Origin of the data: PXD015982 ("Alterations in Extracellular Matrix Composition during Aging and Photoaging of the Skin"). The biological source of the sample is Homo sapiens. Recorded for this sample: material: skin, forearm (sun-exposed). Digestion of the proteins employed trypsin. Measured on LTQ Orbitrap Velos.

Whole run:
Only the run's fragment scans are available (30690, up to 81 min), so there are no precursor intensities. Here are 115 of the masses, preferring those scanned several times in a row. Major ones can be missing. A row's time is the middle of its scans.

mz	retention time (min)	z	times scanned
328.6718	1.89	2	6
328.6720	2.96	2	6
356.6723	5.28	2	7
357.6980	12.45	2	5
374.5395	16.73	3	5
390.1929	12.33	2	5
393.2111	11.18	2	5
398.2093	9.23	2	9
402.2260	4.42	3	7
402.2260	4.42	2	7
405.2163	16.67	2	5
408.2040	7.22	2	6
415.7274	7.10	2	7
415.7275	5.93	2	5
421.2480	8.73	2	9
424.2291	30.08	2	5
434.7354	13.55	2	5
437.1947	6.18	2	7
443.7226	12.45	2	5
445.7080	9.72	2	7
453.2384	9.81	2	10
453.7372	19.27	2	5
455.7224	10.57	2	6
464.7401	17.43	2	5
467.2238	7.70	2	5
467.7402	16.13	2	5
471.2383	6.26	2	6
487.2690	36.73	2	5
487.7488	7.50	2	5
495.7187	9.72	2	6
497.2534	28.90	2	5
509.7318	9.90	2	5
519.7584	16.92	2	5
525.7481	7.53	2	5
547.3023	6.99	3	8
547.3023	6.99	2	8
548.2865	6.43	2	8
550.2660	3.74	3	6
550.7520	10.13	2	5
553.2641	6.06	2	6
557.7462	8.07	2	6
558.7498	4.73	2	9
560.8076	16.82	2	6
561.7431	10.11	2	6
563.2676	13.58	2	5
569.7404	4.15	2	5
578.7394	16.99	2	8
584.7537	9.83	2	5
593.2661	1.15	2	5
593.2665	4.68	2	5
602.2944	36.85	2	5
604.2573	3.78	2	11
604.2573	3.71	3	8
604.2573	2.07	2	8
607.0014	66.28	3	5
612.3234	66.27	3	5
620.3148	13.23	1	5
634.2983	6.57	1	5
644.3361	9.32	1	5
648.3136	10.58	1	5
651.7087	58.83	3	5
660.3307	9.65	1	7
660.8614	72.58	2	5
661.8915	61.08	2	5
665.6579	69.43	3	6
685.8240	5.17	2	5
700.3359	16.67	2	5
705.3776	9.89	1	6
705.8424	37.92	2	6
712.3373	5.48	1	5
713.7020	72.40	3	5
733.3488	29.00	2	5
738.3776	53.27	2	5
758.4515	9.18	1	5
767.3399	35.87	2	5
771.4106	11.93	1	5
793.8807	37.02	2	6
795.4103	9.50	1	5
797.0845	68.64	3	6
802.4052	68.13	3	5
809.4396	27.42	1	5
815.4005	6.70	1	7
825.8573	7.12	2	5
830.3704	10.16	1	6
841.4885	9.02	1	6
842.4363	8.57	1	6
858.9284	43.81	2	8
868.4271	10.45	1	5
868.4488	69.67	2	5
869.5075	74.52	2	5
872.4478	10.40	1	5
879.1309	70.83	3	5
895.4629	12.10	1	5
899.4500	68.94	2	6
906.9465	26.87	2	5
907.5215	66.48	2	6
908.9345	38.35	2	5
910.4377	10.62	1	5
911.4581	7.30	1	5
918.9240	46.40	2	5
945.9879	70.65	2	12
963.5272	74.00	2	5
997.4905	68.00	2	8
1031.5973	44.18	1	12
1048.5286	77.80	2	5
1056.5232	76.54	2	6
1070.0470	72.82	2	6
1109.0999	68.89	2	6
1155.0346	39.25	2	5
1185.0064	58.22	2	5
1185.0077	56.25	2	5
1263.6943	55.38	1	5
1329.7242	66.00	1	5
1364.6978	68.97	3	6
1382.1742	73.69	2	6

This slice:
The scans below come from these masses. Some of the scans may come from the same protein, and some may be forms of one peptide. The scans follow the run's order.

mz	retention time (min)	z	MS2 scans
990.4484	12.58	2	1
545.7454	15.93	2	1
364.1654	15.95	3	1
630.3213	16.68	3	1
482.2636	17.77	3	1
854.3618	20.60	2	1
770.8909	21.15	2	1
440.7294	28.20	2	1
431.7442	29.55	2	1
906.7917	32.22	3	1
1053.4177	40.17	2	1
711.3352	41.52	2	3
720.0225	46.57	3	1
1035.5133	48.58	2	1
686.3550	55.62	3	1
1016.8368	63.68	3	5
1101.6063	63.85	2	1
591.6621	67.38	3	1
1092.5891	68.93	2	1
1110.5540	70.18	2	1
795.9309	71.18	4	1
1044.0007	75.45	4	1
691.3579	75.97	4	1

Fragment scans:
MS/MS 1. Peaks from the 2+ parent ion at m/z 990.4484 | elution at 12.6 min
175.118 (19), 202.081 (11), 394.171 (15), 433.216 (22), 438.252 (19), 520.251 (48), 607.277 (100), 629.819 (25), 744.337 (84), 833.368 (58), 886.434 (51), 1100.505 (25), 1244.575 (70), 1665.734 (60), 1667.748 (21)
Shortlist:
1. GGSISGGGYGSGGGK[+57.0215]HSSGGGSR	35%
Protein: Keratin, type II cytoskeletal 2 epidermal (KRT2, P35908) (or a close relative), if the peptide is right
Identified fragments:
y1: 175.118
b3: 202.081
y5: 433.216
y6: 520.251
y7: 607.277
y8: 744.337
y19++: 833.368
y12: 1100.505
y14: 1244.575
y19: 1665.734

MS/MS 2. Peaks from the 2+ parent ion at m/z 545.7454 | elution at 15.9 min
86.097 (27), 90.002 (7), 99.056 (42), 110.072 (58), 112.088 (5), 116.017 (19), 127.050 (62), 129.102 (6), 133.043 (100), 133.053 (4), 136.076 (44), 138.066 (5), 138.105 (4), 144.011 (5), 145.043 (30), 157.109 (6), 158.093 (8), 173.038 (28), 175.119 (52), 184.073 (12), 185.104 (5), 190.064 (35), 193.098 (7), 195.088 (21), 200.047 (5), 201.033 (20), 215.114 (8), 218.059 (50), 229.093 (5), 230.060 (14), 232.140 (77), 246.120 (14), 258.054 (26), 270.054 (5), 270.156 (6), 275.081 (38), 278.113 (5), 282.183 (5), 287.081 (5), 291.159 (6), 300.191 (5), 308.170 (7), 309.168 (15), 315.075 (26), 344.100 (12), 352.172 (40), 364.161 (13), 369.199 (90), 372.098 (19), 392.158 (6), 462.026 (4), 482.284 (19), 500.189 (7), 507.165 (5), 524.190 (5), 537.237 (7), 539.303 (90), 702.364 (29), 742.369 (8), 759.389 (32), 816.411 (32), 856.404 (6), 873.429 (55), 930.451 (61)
Shortlist:
1. C[+57.0215]GGGGYGIHGR	99%
Protein: Keratin, type II cytoskeletal 1b (KRT77, Q7Z794) (or a close relative)
Identified fragments:
imm L/I: 86.097
imm H: 110.072
imm R-NH3: 112.088
a1: 133.043
imm Y: 136.076
y1-H2O: 157.109
y1-NH3: 158.093
y1: 175.119
a2: 190.064
int(HG): 195.088
b2-H2O: 200.047
y2-NH3: 215.114
b2: 218.059
int(GGGG): 229.093
y2: 232.140
y5++: 270.156
b3: 275.081
int(GGY): 278.113
int(GIH): 308.170
y3-NH3: 352.172
y3: 369.199
y4: 482.284
prec-NH3++: 537.237
y5: 539.303
y6: 702.364
y7-NH3: 742.369
y7: 759.389
y8: 816.411
y9-NH3: 856.404
y9: 873.429
y10: 930.451

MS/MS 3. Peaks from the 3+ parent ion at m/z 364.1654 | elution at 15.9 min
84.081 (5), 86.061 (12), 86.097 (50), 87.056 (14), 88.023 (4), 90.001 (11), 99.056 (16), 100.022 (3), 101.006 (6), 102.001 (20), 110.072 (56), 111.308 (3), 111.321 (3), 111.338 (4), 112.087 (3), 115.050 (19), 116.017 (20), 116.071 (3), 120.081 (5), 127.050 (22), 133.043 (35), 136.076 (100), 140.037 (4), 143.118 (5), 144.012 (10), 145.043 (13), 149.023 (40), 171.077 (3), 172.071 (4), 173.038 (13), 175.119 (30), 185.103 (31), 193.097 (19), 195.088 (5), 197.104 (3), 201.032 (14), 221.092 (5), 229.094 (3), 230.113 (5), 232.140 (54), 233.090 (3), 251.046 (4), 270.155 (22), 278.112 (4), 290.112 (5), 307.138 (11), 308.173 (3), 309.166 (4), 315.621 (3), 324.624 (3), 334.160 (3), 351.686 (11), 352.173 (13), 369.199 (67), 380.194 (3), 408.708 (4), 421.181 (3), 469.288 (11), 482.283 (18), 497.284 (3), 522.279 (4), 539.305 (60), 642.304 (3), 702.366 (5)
The same neutral mass as scan 2, in a different charge state and at about the same time. Shared peaks include that scan's y1, y2, y3, y4, y5, y5++ and y6.
Shortlist:
1. C[+57.0215]GGGGYGIHGR	99%
Protein: Keratin, type II cytoskeletal 1b (KRT77, Q7Z794) (or a close relative)
Identified fragments:
imm L/I: 86.097
int(GG-CO): 87.056
imm H: 110.072
imm R-NH3: 112.087
int(GG): 115.050
a1: 133.043
imm Y: 136.076
int(GGG): 172.071
y1: 175.119
y3++: 185.103
int(GY-CO): 193.097
int(HG): 195.088
int(GY): 221.092
int(GGGG): 229.094
y2: 232.140
y5++: 270.155
int(GGY): 278.112
int(GIH): 308.173
y6++: 351.686
y3-NH3: 352.173
y3: 369.199
y7++: 380.194
y8++: 408.708
y4: 482.283
y5-NH3: 522.279
y5: 539.305
y6: 702.366

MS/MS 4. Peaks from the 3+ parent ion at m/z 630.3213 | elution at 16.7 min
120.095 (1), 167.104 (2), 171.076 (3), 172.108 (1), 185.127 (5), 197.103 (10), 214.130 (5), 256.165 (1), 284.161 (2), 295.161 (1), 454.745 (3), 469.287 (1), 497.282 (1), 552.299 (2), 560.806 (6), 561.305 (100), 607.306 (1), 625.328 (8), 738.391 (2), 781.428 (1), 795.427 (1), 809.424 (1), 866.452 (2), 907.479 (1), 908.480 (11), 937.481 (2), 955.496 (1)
Shortlist:
1. ADIYSFAITLWQMTTK	30%
Protein: Proto-oncogene serine/threonine-protein kinase mos (MOS, P00540), if the peptide is right
Identified fragments:
int(AI): 185.127
y9-H2O++: 552.299
y9++: 561.305
y7: 907.479

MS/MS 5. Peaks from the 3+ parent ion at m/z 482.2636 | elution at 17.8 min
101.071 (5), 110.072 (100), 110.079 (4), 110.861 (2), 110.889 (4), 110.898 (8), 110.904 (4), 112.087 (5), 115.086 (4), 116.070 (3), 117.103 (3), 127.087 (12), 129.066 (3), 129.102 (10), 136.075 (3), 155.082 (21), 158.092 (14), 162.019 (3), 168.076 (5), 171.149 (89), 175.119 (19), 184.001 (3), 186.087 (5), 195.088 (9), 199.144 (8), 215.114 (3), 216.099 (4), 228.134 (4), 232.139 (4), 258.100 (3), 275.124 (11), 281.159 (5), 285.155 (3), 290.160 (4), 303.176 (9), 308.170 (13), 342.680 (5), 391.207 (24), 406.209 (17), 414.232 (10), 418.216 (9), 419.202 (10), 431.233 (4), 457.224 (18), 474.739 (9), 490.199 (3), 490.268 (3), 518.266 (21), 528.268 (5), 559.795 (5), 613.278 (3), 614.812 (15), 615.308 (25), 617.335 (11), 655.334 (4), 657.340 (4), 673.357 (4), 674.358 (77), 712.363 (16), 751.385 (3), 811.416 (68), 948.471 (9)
Shortlist:
1. VVQGLHHGVSQAGR	99%
Protein: Suprabasin (SBSN, Q6UWP8)
Identified fragments:
imm Q: 101.071
imm H: 110.072
imm R-NH3: 112.087
int(AG): 129.066
y1-NH3: 158.092
a2: 171.149
y1: 175.119
int(QG): 186.087
int(HG): 195.088
b2: 199.144
y2-NH3: 215.114
int(SQ): 216.099
int(VQ): 228.134
y2: 232.139
int(HH): 275.124
int(VQG): 285.155
y3: 303.176
int(GLH): 308.170
y8++: 406.209
y4: 431.233
y9++: 474.739
y5: 518.266
y11++: 559.795
y12-H2O++: 614.812
y12-NH3++: 615.308
y6: 617.335
y7-NH3: 657.340
y13++: 673.357
y7: 674.358
y8: 811.416
y9: 948.471

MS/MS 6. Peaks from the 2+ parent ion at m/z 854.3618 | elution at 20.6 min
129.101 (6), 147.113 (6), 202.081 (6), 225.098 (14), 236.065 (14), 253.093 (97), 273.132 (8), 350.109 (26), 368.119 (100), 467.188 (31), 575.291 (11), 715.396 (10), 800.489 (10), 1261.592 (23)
Shortlist:
1. DHDVYTGNC[+57.0215]AHYQK	90%
Protein: Angiopoietin-related protein 2 (ANGPTL2, Q9UKU9)
Identified fragments:
y1-H2O: 129.101
y1: 147.113
a2: 225.098
b2: 253.093
b3-H2O: 350.109
b3: 368.119
b4: 467.188
y4: 575.291

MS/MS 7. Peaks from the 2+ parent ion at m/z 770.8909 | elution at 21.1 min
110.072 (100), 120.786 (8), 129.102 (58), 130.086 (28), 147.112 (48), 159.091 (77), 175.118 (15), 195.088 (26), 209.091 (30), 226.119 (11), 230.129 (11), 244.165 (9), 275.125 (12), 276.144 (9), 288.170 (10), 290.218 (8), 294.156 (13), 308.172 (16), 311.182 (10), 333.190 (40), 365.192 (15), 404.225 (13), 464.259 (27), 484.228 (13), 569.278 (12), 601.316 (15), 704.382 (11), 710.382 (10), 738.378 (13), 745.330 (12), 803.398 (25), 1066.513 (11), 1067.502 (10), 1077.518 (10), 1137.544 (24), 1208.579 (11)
Shortlist:
1. LGHGVHHGVNEAWK	99%
Protein: Suprabasin (SBSN, Q6UWP8)
Identified fragments:
imm H: 110.072
y1-H2O: 129.102
y1-NH3: 130.086
y1: 147.112
imm W: 159.091
int(GH): 195.088
int(HH): 275.125
int(HGV): 294.156
b3: 308.172
y2: 333.190
b4: 365.192
y3: 404.225
b5: 464.259
b11++: 569.278
b6: 601.316
a7: 710.382
b7: 738.378
y7: 803.398
y9: 1077.518
b11: 1137.544
b12: 1208.579

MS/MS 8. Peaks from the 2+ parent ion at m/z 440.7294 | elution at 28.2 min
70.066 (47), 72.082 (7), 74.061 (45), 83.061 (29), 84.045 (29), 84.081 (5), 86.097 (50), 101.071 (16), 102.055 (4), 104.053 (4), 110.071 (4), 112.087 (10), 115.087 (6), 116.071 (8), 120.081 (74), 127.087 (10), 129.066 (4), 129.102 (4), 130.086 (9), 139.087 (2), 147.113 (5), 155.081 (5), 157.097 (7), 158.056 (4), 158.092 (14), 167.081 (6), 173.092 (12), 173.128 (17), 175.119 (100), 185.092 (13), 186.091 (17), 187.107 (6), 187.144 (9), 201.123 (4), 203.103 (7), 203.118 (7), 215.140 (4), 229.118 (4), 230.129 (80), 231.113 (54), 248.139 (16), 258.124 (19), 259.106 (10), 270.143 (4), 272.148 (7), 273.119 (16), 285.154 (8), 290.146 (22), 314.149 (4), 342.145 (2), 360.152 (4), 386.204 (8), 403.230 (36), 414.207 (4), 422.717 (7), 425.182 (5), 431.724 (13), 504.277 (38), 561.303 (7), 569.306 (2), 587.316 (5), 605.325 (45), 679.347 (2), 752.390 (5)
Shortlist:
1. QFTTLDR	99%
Protein: Angiopoietin-related protein 2 (ANGPTL2, Q9UKU9) (or a close relative)
Identified fragments:
imm T: 74.061
imm Q-NH3: 84.045
imm L/I: 86.097
a1: 101.071
imm R-NH3: 112.087
imm F: 120.081
y1-NH3: 158.092
y1: 175.119
int(TT-H2O): 185.092
int(TL-CO): 187.144
int(LD-CO): 201.123
int(TT): 203.103
int(TL): 215.140
int(LD): 229.118
a2: 248.139
b2-H2O: 258.124
b2-NH3: 259.106
y2-NH3: 273.119
y2: 290.146
b3-NH3: 360.152
y3-NH3: 386.204
y3: 403.230
prec-H2O++: 431.724
y4: 504.277
y5-H2O: 587.316
y5: 605.325
y6: 752.390

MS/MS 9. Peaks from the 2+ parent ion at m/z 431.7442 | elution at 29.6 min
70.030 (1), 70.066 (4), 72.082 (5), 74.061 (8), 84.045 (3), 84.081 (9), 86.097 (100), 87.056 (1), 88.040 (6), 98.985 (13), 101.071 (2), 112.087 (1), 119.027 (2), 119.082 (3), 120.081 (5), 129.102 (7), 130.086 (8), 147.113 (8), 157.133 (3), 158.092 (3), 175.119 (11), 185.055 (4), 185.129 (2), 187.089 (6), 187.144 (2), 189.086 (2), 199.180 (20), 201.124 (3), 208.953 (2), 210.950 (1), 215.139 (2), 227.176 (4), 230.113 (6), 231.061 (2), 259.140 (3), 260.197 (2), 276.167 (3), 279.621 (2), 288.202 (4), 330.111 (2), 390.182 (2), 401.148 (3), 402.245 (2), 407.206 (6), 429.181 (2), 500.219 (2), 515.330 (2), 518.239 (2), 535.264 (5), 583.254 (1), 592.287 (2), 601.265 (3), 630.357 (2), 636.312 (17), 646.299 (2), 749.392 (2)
Shortlist:
1. LLTQMTR	99%
Protein: Envoplakin (EVPL, Q92817)
Identified fragments:
imm T: 74.061
imm Q-NH3: 84.045
imm L/I: 86.097
imm Q: 101.071
imm R-NH3: 112.087
y1-NH3: 158.092
y1: 175.119
int(LT-CO): 187.144
a2: 199.180
int(LT): 215.139
b2: 227.176
int(TQ): 230.113
y2-NH3: 259.140
y2: 276.167
y3-NH3: 390.182
y3: 407.206
y4-NH3: 518.239
y4: 535.264
y5: 636.312
y6: 749.392

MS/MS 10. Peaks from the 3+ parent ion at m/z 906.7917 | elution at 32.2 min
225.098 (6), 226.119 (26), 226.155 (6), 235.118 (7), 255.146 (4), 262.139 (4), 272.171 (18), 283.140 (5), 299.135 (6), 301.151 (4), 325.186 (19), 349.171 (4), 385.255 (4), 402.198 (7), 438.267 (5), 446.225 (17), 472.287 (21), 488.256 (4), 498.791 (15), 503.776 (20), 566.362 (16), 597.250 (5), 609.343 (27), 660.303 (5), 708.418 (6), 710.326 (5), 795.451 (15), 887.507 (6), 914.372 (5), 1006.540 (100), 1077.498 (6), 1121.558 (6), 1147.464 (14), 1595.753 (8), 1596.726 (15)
Shortlist:
1. KPQVLPHSHVEEDTDPNSVHSIPR	99%
Protein: Fibulin-2 (FBLN2, P98095)
Identified fragments:
int(HS): 225.098
int(PQ): 226.119
b2: 226.155
int(PH): 235.118
y2-NH3: 255.146
y2: 272.171
int(NSV-H2O): 283.140
int(PNS): 299.135
int(NSV): 301.151
int(PQV): 325.186
y3: 385.255
int(PQVL): 438.267
y4: 472.287
y9++: 503.776
b5: 566.362
y5: 609.343
y6: 708.418
y7: 795.451
b8: 887.507
y9: 1006.540
y10: 1121.558
y14: 1595.753

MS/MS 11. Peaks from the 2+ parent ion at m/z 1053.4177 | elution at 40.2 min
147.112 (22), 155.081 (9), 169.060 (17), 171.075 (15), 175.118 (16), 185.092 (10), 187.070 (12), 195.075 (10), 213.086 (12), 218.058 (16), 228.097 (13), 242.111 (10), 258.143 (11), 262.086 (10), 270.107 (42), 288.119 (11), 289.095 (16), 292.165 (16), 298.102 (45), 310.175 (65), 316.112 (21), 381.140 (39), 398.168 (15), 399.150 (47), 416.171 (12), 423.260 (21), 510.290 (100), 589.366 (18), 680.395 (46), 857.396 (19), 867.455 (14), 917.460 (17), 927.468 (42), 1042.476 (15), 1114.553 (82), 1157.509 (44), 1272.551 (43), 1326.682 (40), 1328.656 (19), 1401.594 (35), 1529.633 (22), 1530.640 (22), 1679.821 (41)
Shortlist:
1. EGETC[+57.0215]GAEDN[+0.9840]DSC[+57.0215]GISLYK	99%
Protein: Fibulin-2 (FBLN2, P98095)
Identified fragments:
y1: 147.112
b2-H2O: 169.060
b2: 187.070
int(C[+57.0215]G): 218.058
int(GIS): 258.143
int(TC[+57.0215]): 262.086
a3: 288.119
int(C[+57.0215]GA): 289.095
y2-H2O: 292.165
b3-H2O: 298.102
y2: 310.175
b3: 316.112
b4-H2O: 399.150
y3: 423.260
y4: 510.290
y6: 680.395
y8: 927.468
y9: 1042.476
y10: 1157.509
y11: 1272.551
y12: 1401.594
y14: 1529.633
y14 iso1: 1530.640

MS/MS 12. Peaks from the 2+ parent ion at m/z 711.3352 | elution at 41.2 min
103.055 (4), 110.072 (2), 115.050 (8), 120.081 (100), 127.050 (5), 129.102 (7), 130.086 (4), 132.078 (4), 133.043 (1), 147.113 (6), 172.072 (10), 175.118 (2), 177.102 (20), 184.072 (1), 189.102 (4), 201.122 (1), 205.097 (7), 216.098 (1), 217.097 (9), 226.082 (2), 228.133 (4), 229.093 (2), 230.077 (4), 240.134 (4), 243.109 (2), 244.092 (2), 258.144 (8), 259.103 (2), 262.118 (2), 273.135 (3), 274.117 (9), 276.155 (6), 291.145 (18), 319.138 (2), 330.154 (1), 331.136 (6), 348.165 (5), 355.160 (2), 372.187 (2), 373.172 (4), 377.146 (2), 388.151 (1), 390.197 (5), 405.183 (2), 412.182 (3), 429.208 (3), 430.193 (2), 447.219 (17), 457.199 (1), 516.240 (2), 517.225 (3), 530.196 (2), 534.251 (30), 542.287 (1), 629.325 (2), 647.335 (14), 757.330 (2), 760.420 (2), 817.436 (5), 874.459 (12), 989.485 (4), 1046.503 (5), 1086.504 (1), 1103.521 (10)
Shortlist: unassigned

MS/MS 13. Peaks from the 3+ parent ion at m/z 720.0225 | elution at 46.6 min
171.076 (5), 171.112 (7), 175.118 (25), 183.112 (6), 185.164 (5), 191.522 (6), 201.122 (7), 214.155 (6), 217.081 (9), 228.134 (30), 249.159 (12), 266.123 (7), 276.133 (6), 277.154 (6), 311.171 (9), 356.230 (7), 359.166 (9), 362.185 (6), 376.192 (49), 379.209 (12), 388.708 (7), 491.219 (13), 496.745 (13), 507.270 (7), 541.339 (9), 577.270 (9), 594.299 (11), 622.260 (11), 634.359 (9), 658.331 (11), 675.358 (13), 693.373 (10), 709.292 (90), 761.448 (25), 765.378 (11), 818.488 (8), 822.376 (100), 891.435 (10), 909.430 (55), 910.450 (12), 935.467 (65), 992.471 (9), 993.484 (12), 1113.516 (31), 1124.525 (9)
Shortlist:
1. QIHQSVTDTNVILSMDNSR	99%
Protein: Keratin, type II cytoskeletal 2 epidermal (KRT2, P35908) (or a close relative)
Identified fragments:
y1: 175.118
int(VT-H2O): 183.112
int(VT): 201.122
a2: 214.155
int(TD): 217.081
int(HQ): 266.123
y3-NH3: 359.166
b3-NH3: 362.185
y3: 376.192
b3: 379.209
b7-H2O++: 388.708
y4: 491.219
b9-H2O++: 496.745
b4: 507.270
b5-NH3: 577.270
b5: 594.299
y5: 622.260
b6-H2O: 675.358
b6: 693.373
y6: 709.292
y7: 822.376
b8-H2O: 891.435
b8: 909.430
y8: 935.467
b18++: 992.471
b10: 1124.525

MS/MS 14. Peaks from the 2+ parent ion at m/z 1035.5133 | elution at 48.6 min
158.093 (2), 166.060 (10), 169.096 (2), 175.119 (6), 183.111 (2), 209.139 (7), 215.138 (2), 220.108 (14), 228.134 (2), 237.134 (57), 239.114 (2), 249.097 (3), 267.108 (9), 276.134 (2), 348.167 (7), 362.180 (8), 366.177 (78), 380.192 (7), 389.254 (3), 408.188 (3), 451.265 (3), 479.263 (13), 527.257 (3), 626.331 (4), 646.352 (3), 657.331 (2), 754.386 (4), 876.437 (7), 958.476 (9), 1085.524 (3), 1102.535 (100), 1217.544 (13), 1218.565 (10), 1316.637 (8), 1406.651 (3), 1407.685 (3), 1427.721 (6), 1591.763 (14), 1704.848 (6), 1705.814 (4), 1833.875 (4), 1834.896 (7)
Shortlist:
1. VHEIFQVDPETEQEITR	99%
Protein: Envoplakin (EVPL, Q92817)
Identified fragments:
y1-NH3: 158.093
y1: 175.119
a2: 209.139
int(IT): 215.138
int(QV): 228.134
b2: 237.134
int(HE-CO): 239.114
int(HE-H2O): 249.097
int(HE): 267.108
int(FQ): 276.134
b3-H2O: 348.167
int(HEI-H2O): 362.180
b3: 366.177
int(HEI): 380.192
y3: 389.254
a4: 451.265
b4: 479.263
int(HEIF): 527.257
b5: 626.331
y5: 646.352
b6: 754.386
y7: 876.437
y9-NH3: 1085.524
y9: 1102.535
y11: 1316.637
b12-H2O: 1406.651
y13: 1591.763
y14: 1704.848
y15: 1833.875

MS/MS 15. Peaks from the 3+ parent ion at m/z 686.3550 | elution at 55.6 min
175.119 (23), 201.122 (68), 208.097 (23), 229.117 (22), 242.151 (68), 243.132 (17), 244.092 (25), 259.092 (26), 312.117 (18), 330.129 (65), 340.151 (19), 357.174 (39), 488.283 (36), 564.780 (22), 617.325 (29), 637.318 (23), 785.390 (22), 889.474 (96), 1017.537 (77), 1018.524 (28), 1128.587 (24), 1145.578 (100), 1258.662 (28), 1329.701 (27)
Shortlist:
1. LQDLEEALQQSK[+57.0215]EELAR	75%
Protein: Keratin, type II cytoskeletal 1b (KRT77, Q7Z794) (or a close relative), if the peptide is right
Identified fragments:
y1: 175.119
int(DL-CO): 201.122
int(DL): 229.117
b2: 242.151
int(LE): 243.132
int(QD): 244.092
int(EE): 259.092
int(EEA-H2O): 312.117
int(EEA): 330.129
b3-NH3: 340.151
b3: 357.174
y4: 488.283
y9-NH3++: 564.780
y5: 617.325
b13++: 785.390
y7: 889.474
y8: 1017.537
y9-NH3: 1128.587
y9: 1145.578
y10: 1258.662
y11: 1329.701

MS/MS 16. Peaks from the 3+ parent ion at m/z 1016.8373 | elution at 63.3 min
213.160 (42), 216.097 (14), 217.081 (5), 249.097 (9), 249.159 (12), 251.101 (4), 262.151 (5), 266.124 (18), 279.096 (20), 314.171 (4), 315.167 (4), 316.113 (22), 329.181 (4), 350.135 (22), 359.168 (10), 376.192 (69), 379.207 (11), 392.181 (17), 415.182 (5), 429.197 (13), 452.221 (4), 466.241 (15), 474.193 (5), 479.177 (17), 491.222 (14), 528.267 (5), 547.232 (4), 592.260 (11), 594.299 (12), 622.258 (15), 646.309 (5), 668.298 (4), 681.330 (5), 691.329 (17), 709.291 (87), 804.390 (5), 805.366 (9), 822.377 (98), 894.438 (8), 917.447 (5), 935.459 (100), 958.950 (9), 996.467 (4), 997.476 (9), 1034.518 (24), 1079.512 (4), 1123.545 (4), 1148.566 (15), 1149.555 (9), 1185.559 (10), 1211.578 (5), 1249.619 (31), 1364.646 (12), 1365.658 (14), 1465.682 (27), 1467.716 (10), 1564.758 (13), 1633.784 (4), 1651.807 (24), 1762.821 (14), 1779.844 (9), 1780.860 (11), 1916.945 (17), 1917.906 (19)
Relative to scan 13, this peptide measures about 890.44 Da heavier. Recurring here: scan 13's y3, y4, y5, y6, y7 and y8.
Shortlist:
1. VLYDAEISQIHQSVTDTNVILSMDNSR	99%
Protein: Keratin, type II cytoskeletal 2 epidermal (KRT2, P35908) (or a close relative)
Identified fragments:
b2: 213.160
int(SQ): 216.097
int(TD): 217.081
int(YD-CO): 251.101
y2: 262.151
int(HQ): 266.124
int(YD): 279.096
int(AEI): 314.171
int(QSV): 315.167
int(DAE): 316.113
int(ISQ): 329.181
int(YDA): 350.135
y3-NH3: 359.168
y3: 376.192
int(QIH): 379.207
int(LYD): 392.181
int(DAEI): 429.197
int(HQSV): 452.221
int(SQIH): 466.241
y4-NH3: 474.193
int(YDAE): 479.177
y4: 491.222
y5: 622.258
b6: 691.329
y6: 709.291
y7: 822.377
y8-H2O: 917.447
y8: 935.459
y17++: 958.950
y9: 1034.518
y19++: 1079.512
y10: 1148.566
y11: 1249.619
y12: 1364.646
y12 iso1: 1365.658
y13: 1465.682
b13-NH3: 1467.716
y14: 1564.758
y15-H2O: 1633.784
y15: 1651.807
y16-NH3: 1762.821
y16: 1779.844
y16 iso1: 1780.860

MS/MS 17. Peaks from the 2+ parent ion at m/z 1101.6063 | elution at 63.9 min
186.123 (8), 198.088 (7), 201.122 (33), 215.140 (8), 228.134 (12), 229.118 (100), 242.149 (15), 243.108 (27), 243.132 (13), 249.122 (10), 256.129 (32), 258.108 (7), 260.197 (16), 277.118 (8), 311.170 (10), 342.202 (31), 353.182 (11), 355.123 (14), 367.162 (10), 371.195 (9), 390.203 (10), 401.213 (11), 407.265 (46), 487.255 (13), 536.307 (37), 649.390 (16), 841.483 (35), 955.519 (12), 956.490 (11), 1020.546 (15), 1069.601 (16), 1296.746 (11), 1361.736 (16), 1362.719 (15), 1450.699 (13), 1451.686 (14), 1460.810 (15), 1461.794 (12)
Shortlist:
1. VELQSK[+57.0215]VDLLNQEIEFLK	70%
Protein: Keratin, type II cytoskeletal 2 epidermal (KRT2, P35908) (or a close relative), if the peptide is right
Identified fragments:
a2: 201.122
int(EL-CO): 215.140
int(LN): 228.134
b2: 229.118
int(LQ): 242.149
int(NQ): 243.108
int(EL): 243.132
int(EF-CO): 249.122
int(QE): 258.108
y2: 260.197
int(EF): 277.118
b3: 342.202
int(ELQ-H2O): 353.182
int(ELQ): 371.195
int(IEF): 390.203
int(QSK[+57.0215]): 401.213
y3: 407.265
y4: 536.307
y5: 649.390
b7: 841.483
b8: 956.490
y8: 1020.546
b9: 1069.601
y11: 1361.736
y12: 1460.810

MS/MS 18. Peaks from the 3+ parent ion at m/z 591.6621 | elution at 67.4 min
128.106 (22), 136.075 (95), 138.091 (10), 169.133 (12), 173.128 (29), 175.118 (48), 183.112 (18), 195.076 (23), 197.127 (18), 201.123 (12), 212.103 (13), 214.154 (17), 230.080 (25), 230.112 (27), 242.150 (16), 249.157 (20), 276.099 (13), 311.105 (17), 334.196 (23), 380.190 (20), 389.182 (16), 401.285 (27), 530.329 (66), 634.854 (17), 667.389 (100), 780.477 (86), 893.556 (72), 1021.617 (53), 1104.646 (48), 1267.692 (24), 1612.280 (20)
Shortlist:
1. VTQLYM[+15.9949]QLLHEIIR	99%
Protein: Angiopoietin-related protein 2 (ANGPTL2, Q9UKU9) (or a close relative)
Identified fragments:
imm Y: 136.075
a2: 173.128
y1: 175.118
b2-H2O: 183.112
b2: 201.123
int(TQ-H2O): 212.103
int(QL-CO): 214.154
int(TQ): 230.112
int(QL): 242.150
int(M[+15.9949]Q): 276.099
int(YM[+15.9949]): 311.105
y5++: 334.196
int(LHE): 380.190
int(M[+15.9949]QL): 389.182
y3: 401.285
y4: 530.329
y5: 667.389
y6: 780.477
y7: 893.556
y8: 1021.617
y9-CH4SO: 1104.646

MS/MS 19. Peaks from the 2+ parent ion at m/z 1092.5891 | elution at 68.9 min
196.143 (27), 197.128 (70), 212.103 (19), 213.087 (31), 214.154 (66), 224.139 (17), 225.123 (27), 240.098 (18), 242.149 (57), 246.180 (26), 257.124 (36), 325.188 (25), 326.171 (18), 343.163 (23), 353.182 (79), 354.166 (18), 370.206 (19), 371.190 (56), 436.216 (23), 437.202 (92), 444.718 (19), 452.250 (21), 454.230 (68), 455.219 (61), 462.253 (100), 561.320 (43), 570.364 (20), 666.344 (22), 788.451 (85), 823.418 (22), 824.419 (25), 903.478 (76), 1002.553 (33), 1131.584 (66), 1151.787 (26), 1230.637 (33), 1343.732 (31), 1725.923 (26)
Shortlist:
1. QIETLQQLVEVDGGIVSEVK	99%
Protein: Angiopoietin-related protein 2 (ANGPTL2, Q9UKU9)
Identified fragments:
a2: 214.154
b2-H2O: 224.139
b2-NH3: 225.123
b2: 242.149
y2: 246.180
int(QQ): 257.124
b3-H2O: 353.182
b3-NH3: 354.166
int(LQQ): 370.206
b3: 371.190
b4-H2O: 454.230
b4-NH3: 455.219
y4: 462.253
y5: 561.320
y8: 788.451
b7-H2O: 823.418
b7-NH3: 824.419
y9: 903.478
y10: 1002.553
y11: 1131.584
y12: 1230.637
y13: 1343.732

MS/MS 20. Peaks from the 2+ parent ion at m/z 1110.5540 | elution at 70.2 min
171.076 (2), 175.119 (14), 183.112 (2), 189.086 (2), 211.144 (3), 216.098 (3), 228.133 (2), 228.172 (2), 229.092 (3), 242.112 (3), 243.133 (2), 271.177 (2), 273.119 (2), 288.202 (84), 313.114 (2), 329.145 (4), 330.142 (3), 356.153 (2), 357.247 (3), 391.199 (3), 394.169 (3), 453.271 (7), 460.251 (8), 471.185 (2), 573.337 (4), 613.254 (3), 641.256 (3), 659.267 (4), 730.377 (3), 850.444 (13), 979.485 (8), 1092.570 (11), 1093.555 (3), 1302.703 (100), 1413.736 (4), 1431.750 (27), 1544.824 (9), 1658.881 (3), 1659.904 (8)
Shortlist:
1. TSTGTNNLEPLLENYIGDLR	90%
Protein: Keratin, type II cytoskeletal 1b (KRT77, Q7Z794) (or a close relative)
Identified fragments:
b2-H2O: 171.076
y1: 175.119
b2: 189.086
int(PL): 211.144
int(TN): 216.098
int(NL): 228.133
int(NN): 229.092
int(LE): 243.133
y2-NH3: 271.177
int(GTN): 273.119
y2: 288.202
b4-H2O: 329.145
int(TNN): 330.142
int(NYI): 391.199
int(LEPL): 453.271
y4: 460.251
y5: 573.337
b7-NH3: 659.267
int(PLLENY): 730.377
y7: 850.444
y8: 979.485
y9: 1092.570
y11: 1302.703
y12-H2O: 1413.736
y12: 1431.750
y13: 1544.824
y14: 1658.881

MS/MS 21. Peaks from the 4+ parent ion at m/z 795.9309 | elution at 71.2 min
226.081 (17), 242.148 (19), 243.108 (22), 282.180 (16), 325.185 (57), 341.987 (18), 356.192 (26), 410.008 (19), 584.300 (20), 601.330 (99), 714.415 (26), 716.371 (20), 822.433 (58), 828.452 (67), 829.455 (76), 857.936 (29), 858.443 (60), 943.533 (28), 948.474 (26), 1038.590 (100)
Shortlist: unassigned

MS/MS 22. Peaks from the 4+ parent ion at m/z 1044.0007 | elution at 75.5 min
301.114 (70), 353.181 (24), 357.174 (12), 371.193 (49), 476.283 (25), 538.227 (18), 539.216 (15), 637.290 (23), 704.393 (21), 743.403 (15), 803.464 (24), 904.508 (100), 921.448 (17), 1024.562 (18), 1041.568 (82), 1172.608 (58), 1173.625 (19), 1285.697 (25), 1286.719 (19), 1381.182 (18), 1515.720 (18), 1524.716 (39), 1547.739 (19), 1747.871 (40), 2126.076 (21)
Shortlist:
1. NADVNELQEIASEPDSTHVYNVAEFDLMHTVVESLTR	90%
Protein: Collagen alpha-1(XIV) chain (COL14A1, Q05707)
Identified fragments:
b3: 301.114
int(ELQ-H2O): 353.181
int(NEL): 357.174
int(ELQ): 371.193
y4: 476.283
int(PDSTH): 538.227
int(PDSTHV): 637.290
y6: 704.393
y7: 803.464
y8: 904.508
y9: 1041.568
y10: 1172.608
y11: 1285.697
y27-NH3++: 1515.720
y15: 1747.871

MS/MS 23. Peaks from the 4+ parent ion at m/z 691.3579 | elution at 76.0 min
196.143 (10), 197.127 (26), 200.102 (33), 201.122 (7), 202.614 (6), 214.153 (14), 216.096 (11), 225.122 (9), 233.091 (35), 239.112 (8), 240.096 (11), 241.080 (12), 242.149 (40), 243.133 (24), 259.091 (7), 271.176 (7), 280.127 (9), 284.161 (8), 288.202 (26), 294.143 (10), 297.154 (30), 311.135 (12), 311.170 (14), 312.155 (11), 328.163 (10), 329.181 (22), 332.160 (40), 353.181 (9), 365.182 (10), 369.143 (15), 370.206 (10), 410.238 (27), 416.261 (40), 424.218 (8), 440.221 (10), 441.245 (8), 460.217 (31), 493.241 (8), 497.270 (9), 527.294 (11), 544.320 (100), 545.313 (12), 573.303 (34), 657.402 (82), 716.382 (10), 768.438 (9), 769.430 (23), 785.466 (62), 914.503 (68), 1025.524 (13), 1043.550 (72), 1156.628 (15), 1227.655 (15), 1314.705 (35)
Shortlist: none found

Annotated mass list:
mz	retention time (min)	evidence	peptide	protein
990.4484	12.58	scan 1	GGSISGGGYGSGGGK[+57.0215]HSSGGGSR (only a guess)	KRT2 (or a close relative), if the peptide is right
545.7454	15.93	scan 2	C[+57.0215]GGGGYGIHGR	KRT77 (or a close relative)
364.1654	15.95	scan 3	C[+57.0215]GGGGYGIHGR	KRT77 (or a close relative)
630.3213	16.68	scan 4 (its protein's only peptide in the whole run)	ADIYSFAITLWQMTTK (only a guess)	MOS, if the peptide is right (rests on one peptide)
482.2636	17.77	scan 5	VVQGLHHGVSQAGR	SBSN
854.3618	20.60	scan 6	DHDVYTGNC[+57.0215]AHYQK	ANGPTL2
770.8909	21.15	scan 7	LGHGVHHGVNEAWK	SBSN
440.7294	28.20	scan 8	QFTTLDR	ANGPTL2 (or a close relative)
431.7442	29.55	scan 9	LLTQMTR	EVPL
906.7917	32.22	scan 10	KPQVLPHSHVEEDTDPNSVHSIPR	FBLN2
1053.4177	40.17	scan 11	EGETC[+57.0215]GAEDN[+0.9840]DSC[+57.0215]GISLYK	FBLN2
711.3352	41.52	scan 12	no label	-
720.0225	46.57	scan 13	QIHQSVTDTNVILSMDNSR	KRT2 (or a close relative)
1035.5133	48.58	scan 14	VHEIFQVDPETEQEITR	EVPL
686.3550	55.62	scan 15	LQDLEEALQQSK[+57.0215]EELAR (uncertain)	KRT77 (or a close relative), if the peptide is right
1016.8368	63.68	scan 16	VLYDAEISQIHQSVTDTNVILSMDNSR	KRT2 (or a close relative)
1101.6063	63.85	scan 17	VELQSK[+57.0215]VDLLNQEIEFLK (uncertain)	KRT2 (or a close relative), if the peptide is right
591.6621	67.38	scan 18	VTQLYM[+15.9949]QLLHEIIR	ANGPTL2 (or a close relative)
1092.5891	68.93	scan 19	QIETLQQLVEVDGGIVSEVK	ANGPTL2
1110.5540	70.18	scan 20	TSTGTNNLEPLLENYIGDLR	KRT77 (or a close relative)
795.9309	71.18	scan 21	no label	-
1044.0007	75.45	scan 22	NADVNELQEIASEPDSTHVYNVAEFDLMHTVVESLTR	COL14A1
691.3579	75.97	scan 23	no label	-

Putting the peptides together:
- Scans 2, 3 and 20: 2 peptides of Keratin, type II cytoskeletal 1b (KRT77, Q7Z794). These scans cover residues 44-54 and 204-223 of its 578 residues. Scan 15 may belong here too.
- Scans 5 and 7: 2 peptides of Suprabasin (SBSN, Q6UWP8). These scans cover residues 368-381 and 404-417 of its 590 residues.
- Scans 6, 8, 18 and 19: 4 peptides of Angiopoietin-related protein 2 (ANGPTL2, Q9UKU9). These scans cover residues 102-121, 134-147 and 415-435 of its 493 residues. 2 of the peptides could also come from a close relative.
- Scans 9 and 14: 2 peptides of Envoplakin (EVPL, Q92817). These scans cover residues 527-533 and 1196-1212 of its 2033 residues.
- Scans 10 and 11: 2 peptides of Fibulin-2 (FBLN2, P98095). These scans cover residues 408-431 and 498-516 of its 1184 residues.
- Scans 13 and 16: 2 peptides of Keratin, type II cytoskeletal 2 epidermal (KRT2, P35908). These scans cover residues 315-341 of its 639 residues. Scans 1 and 17 may belong here too.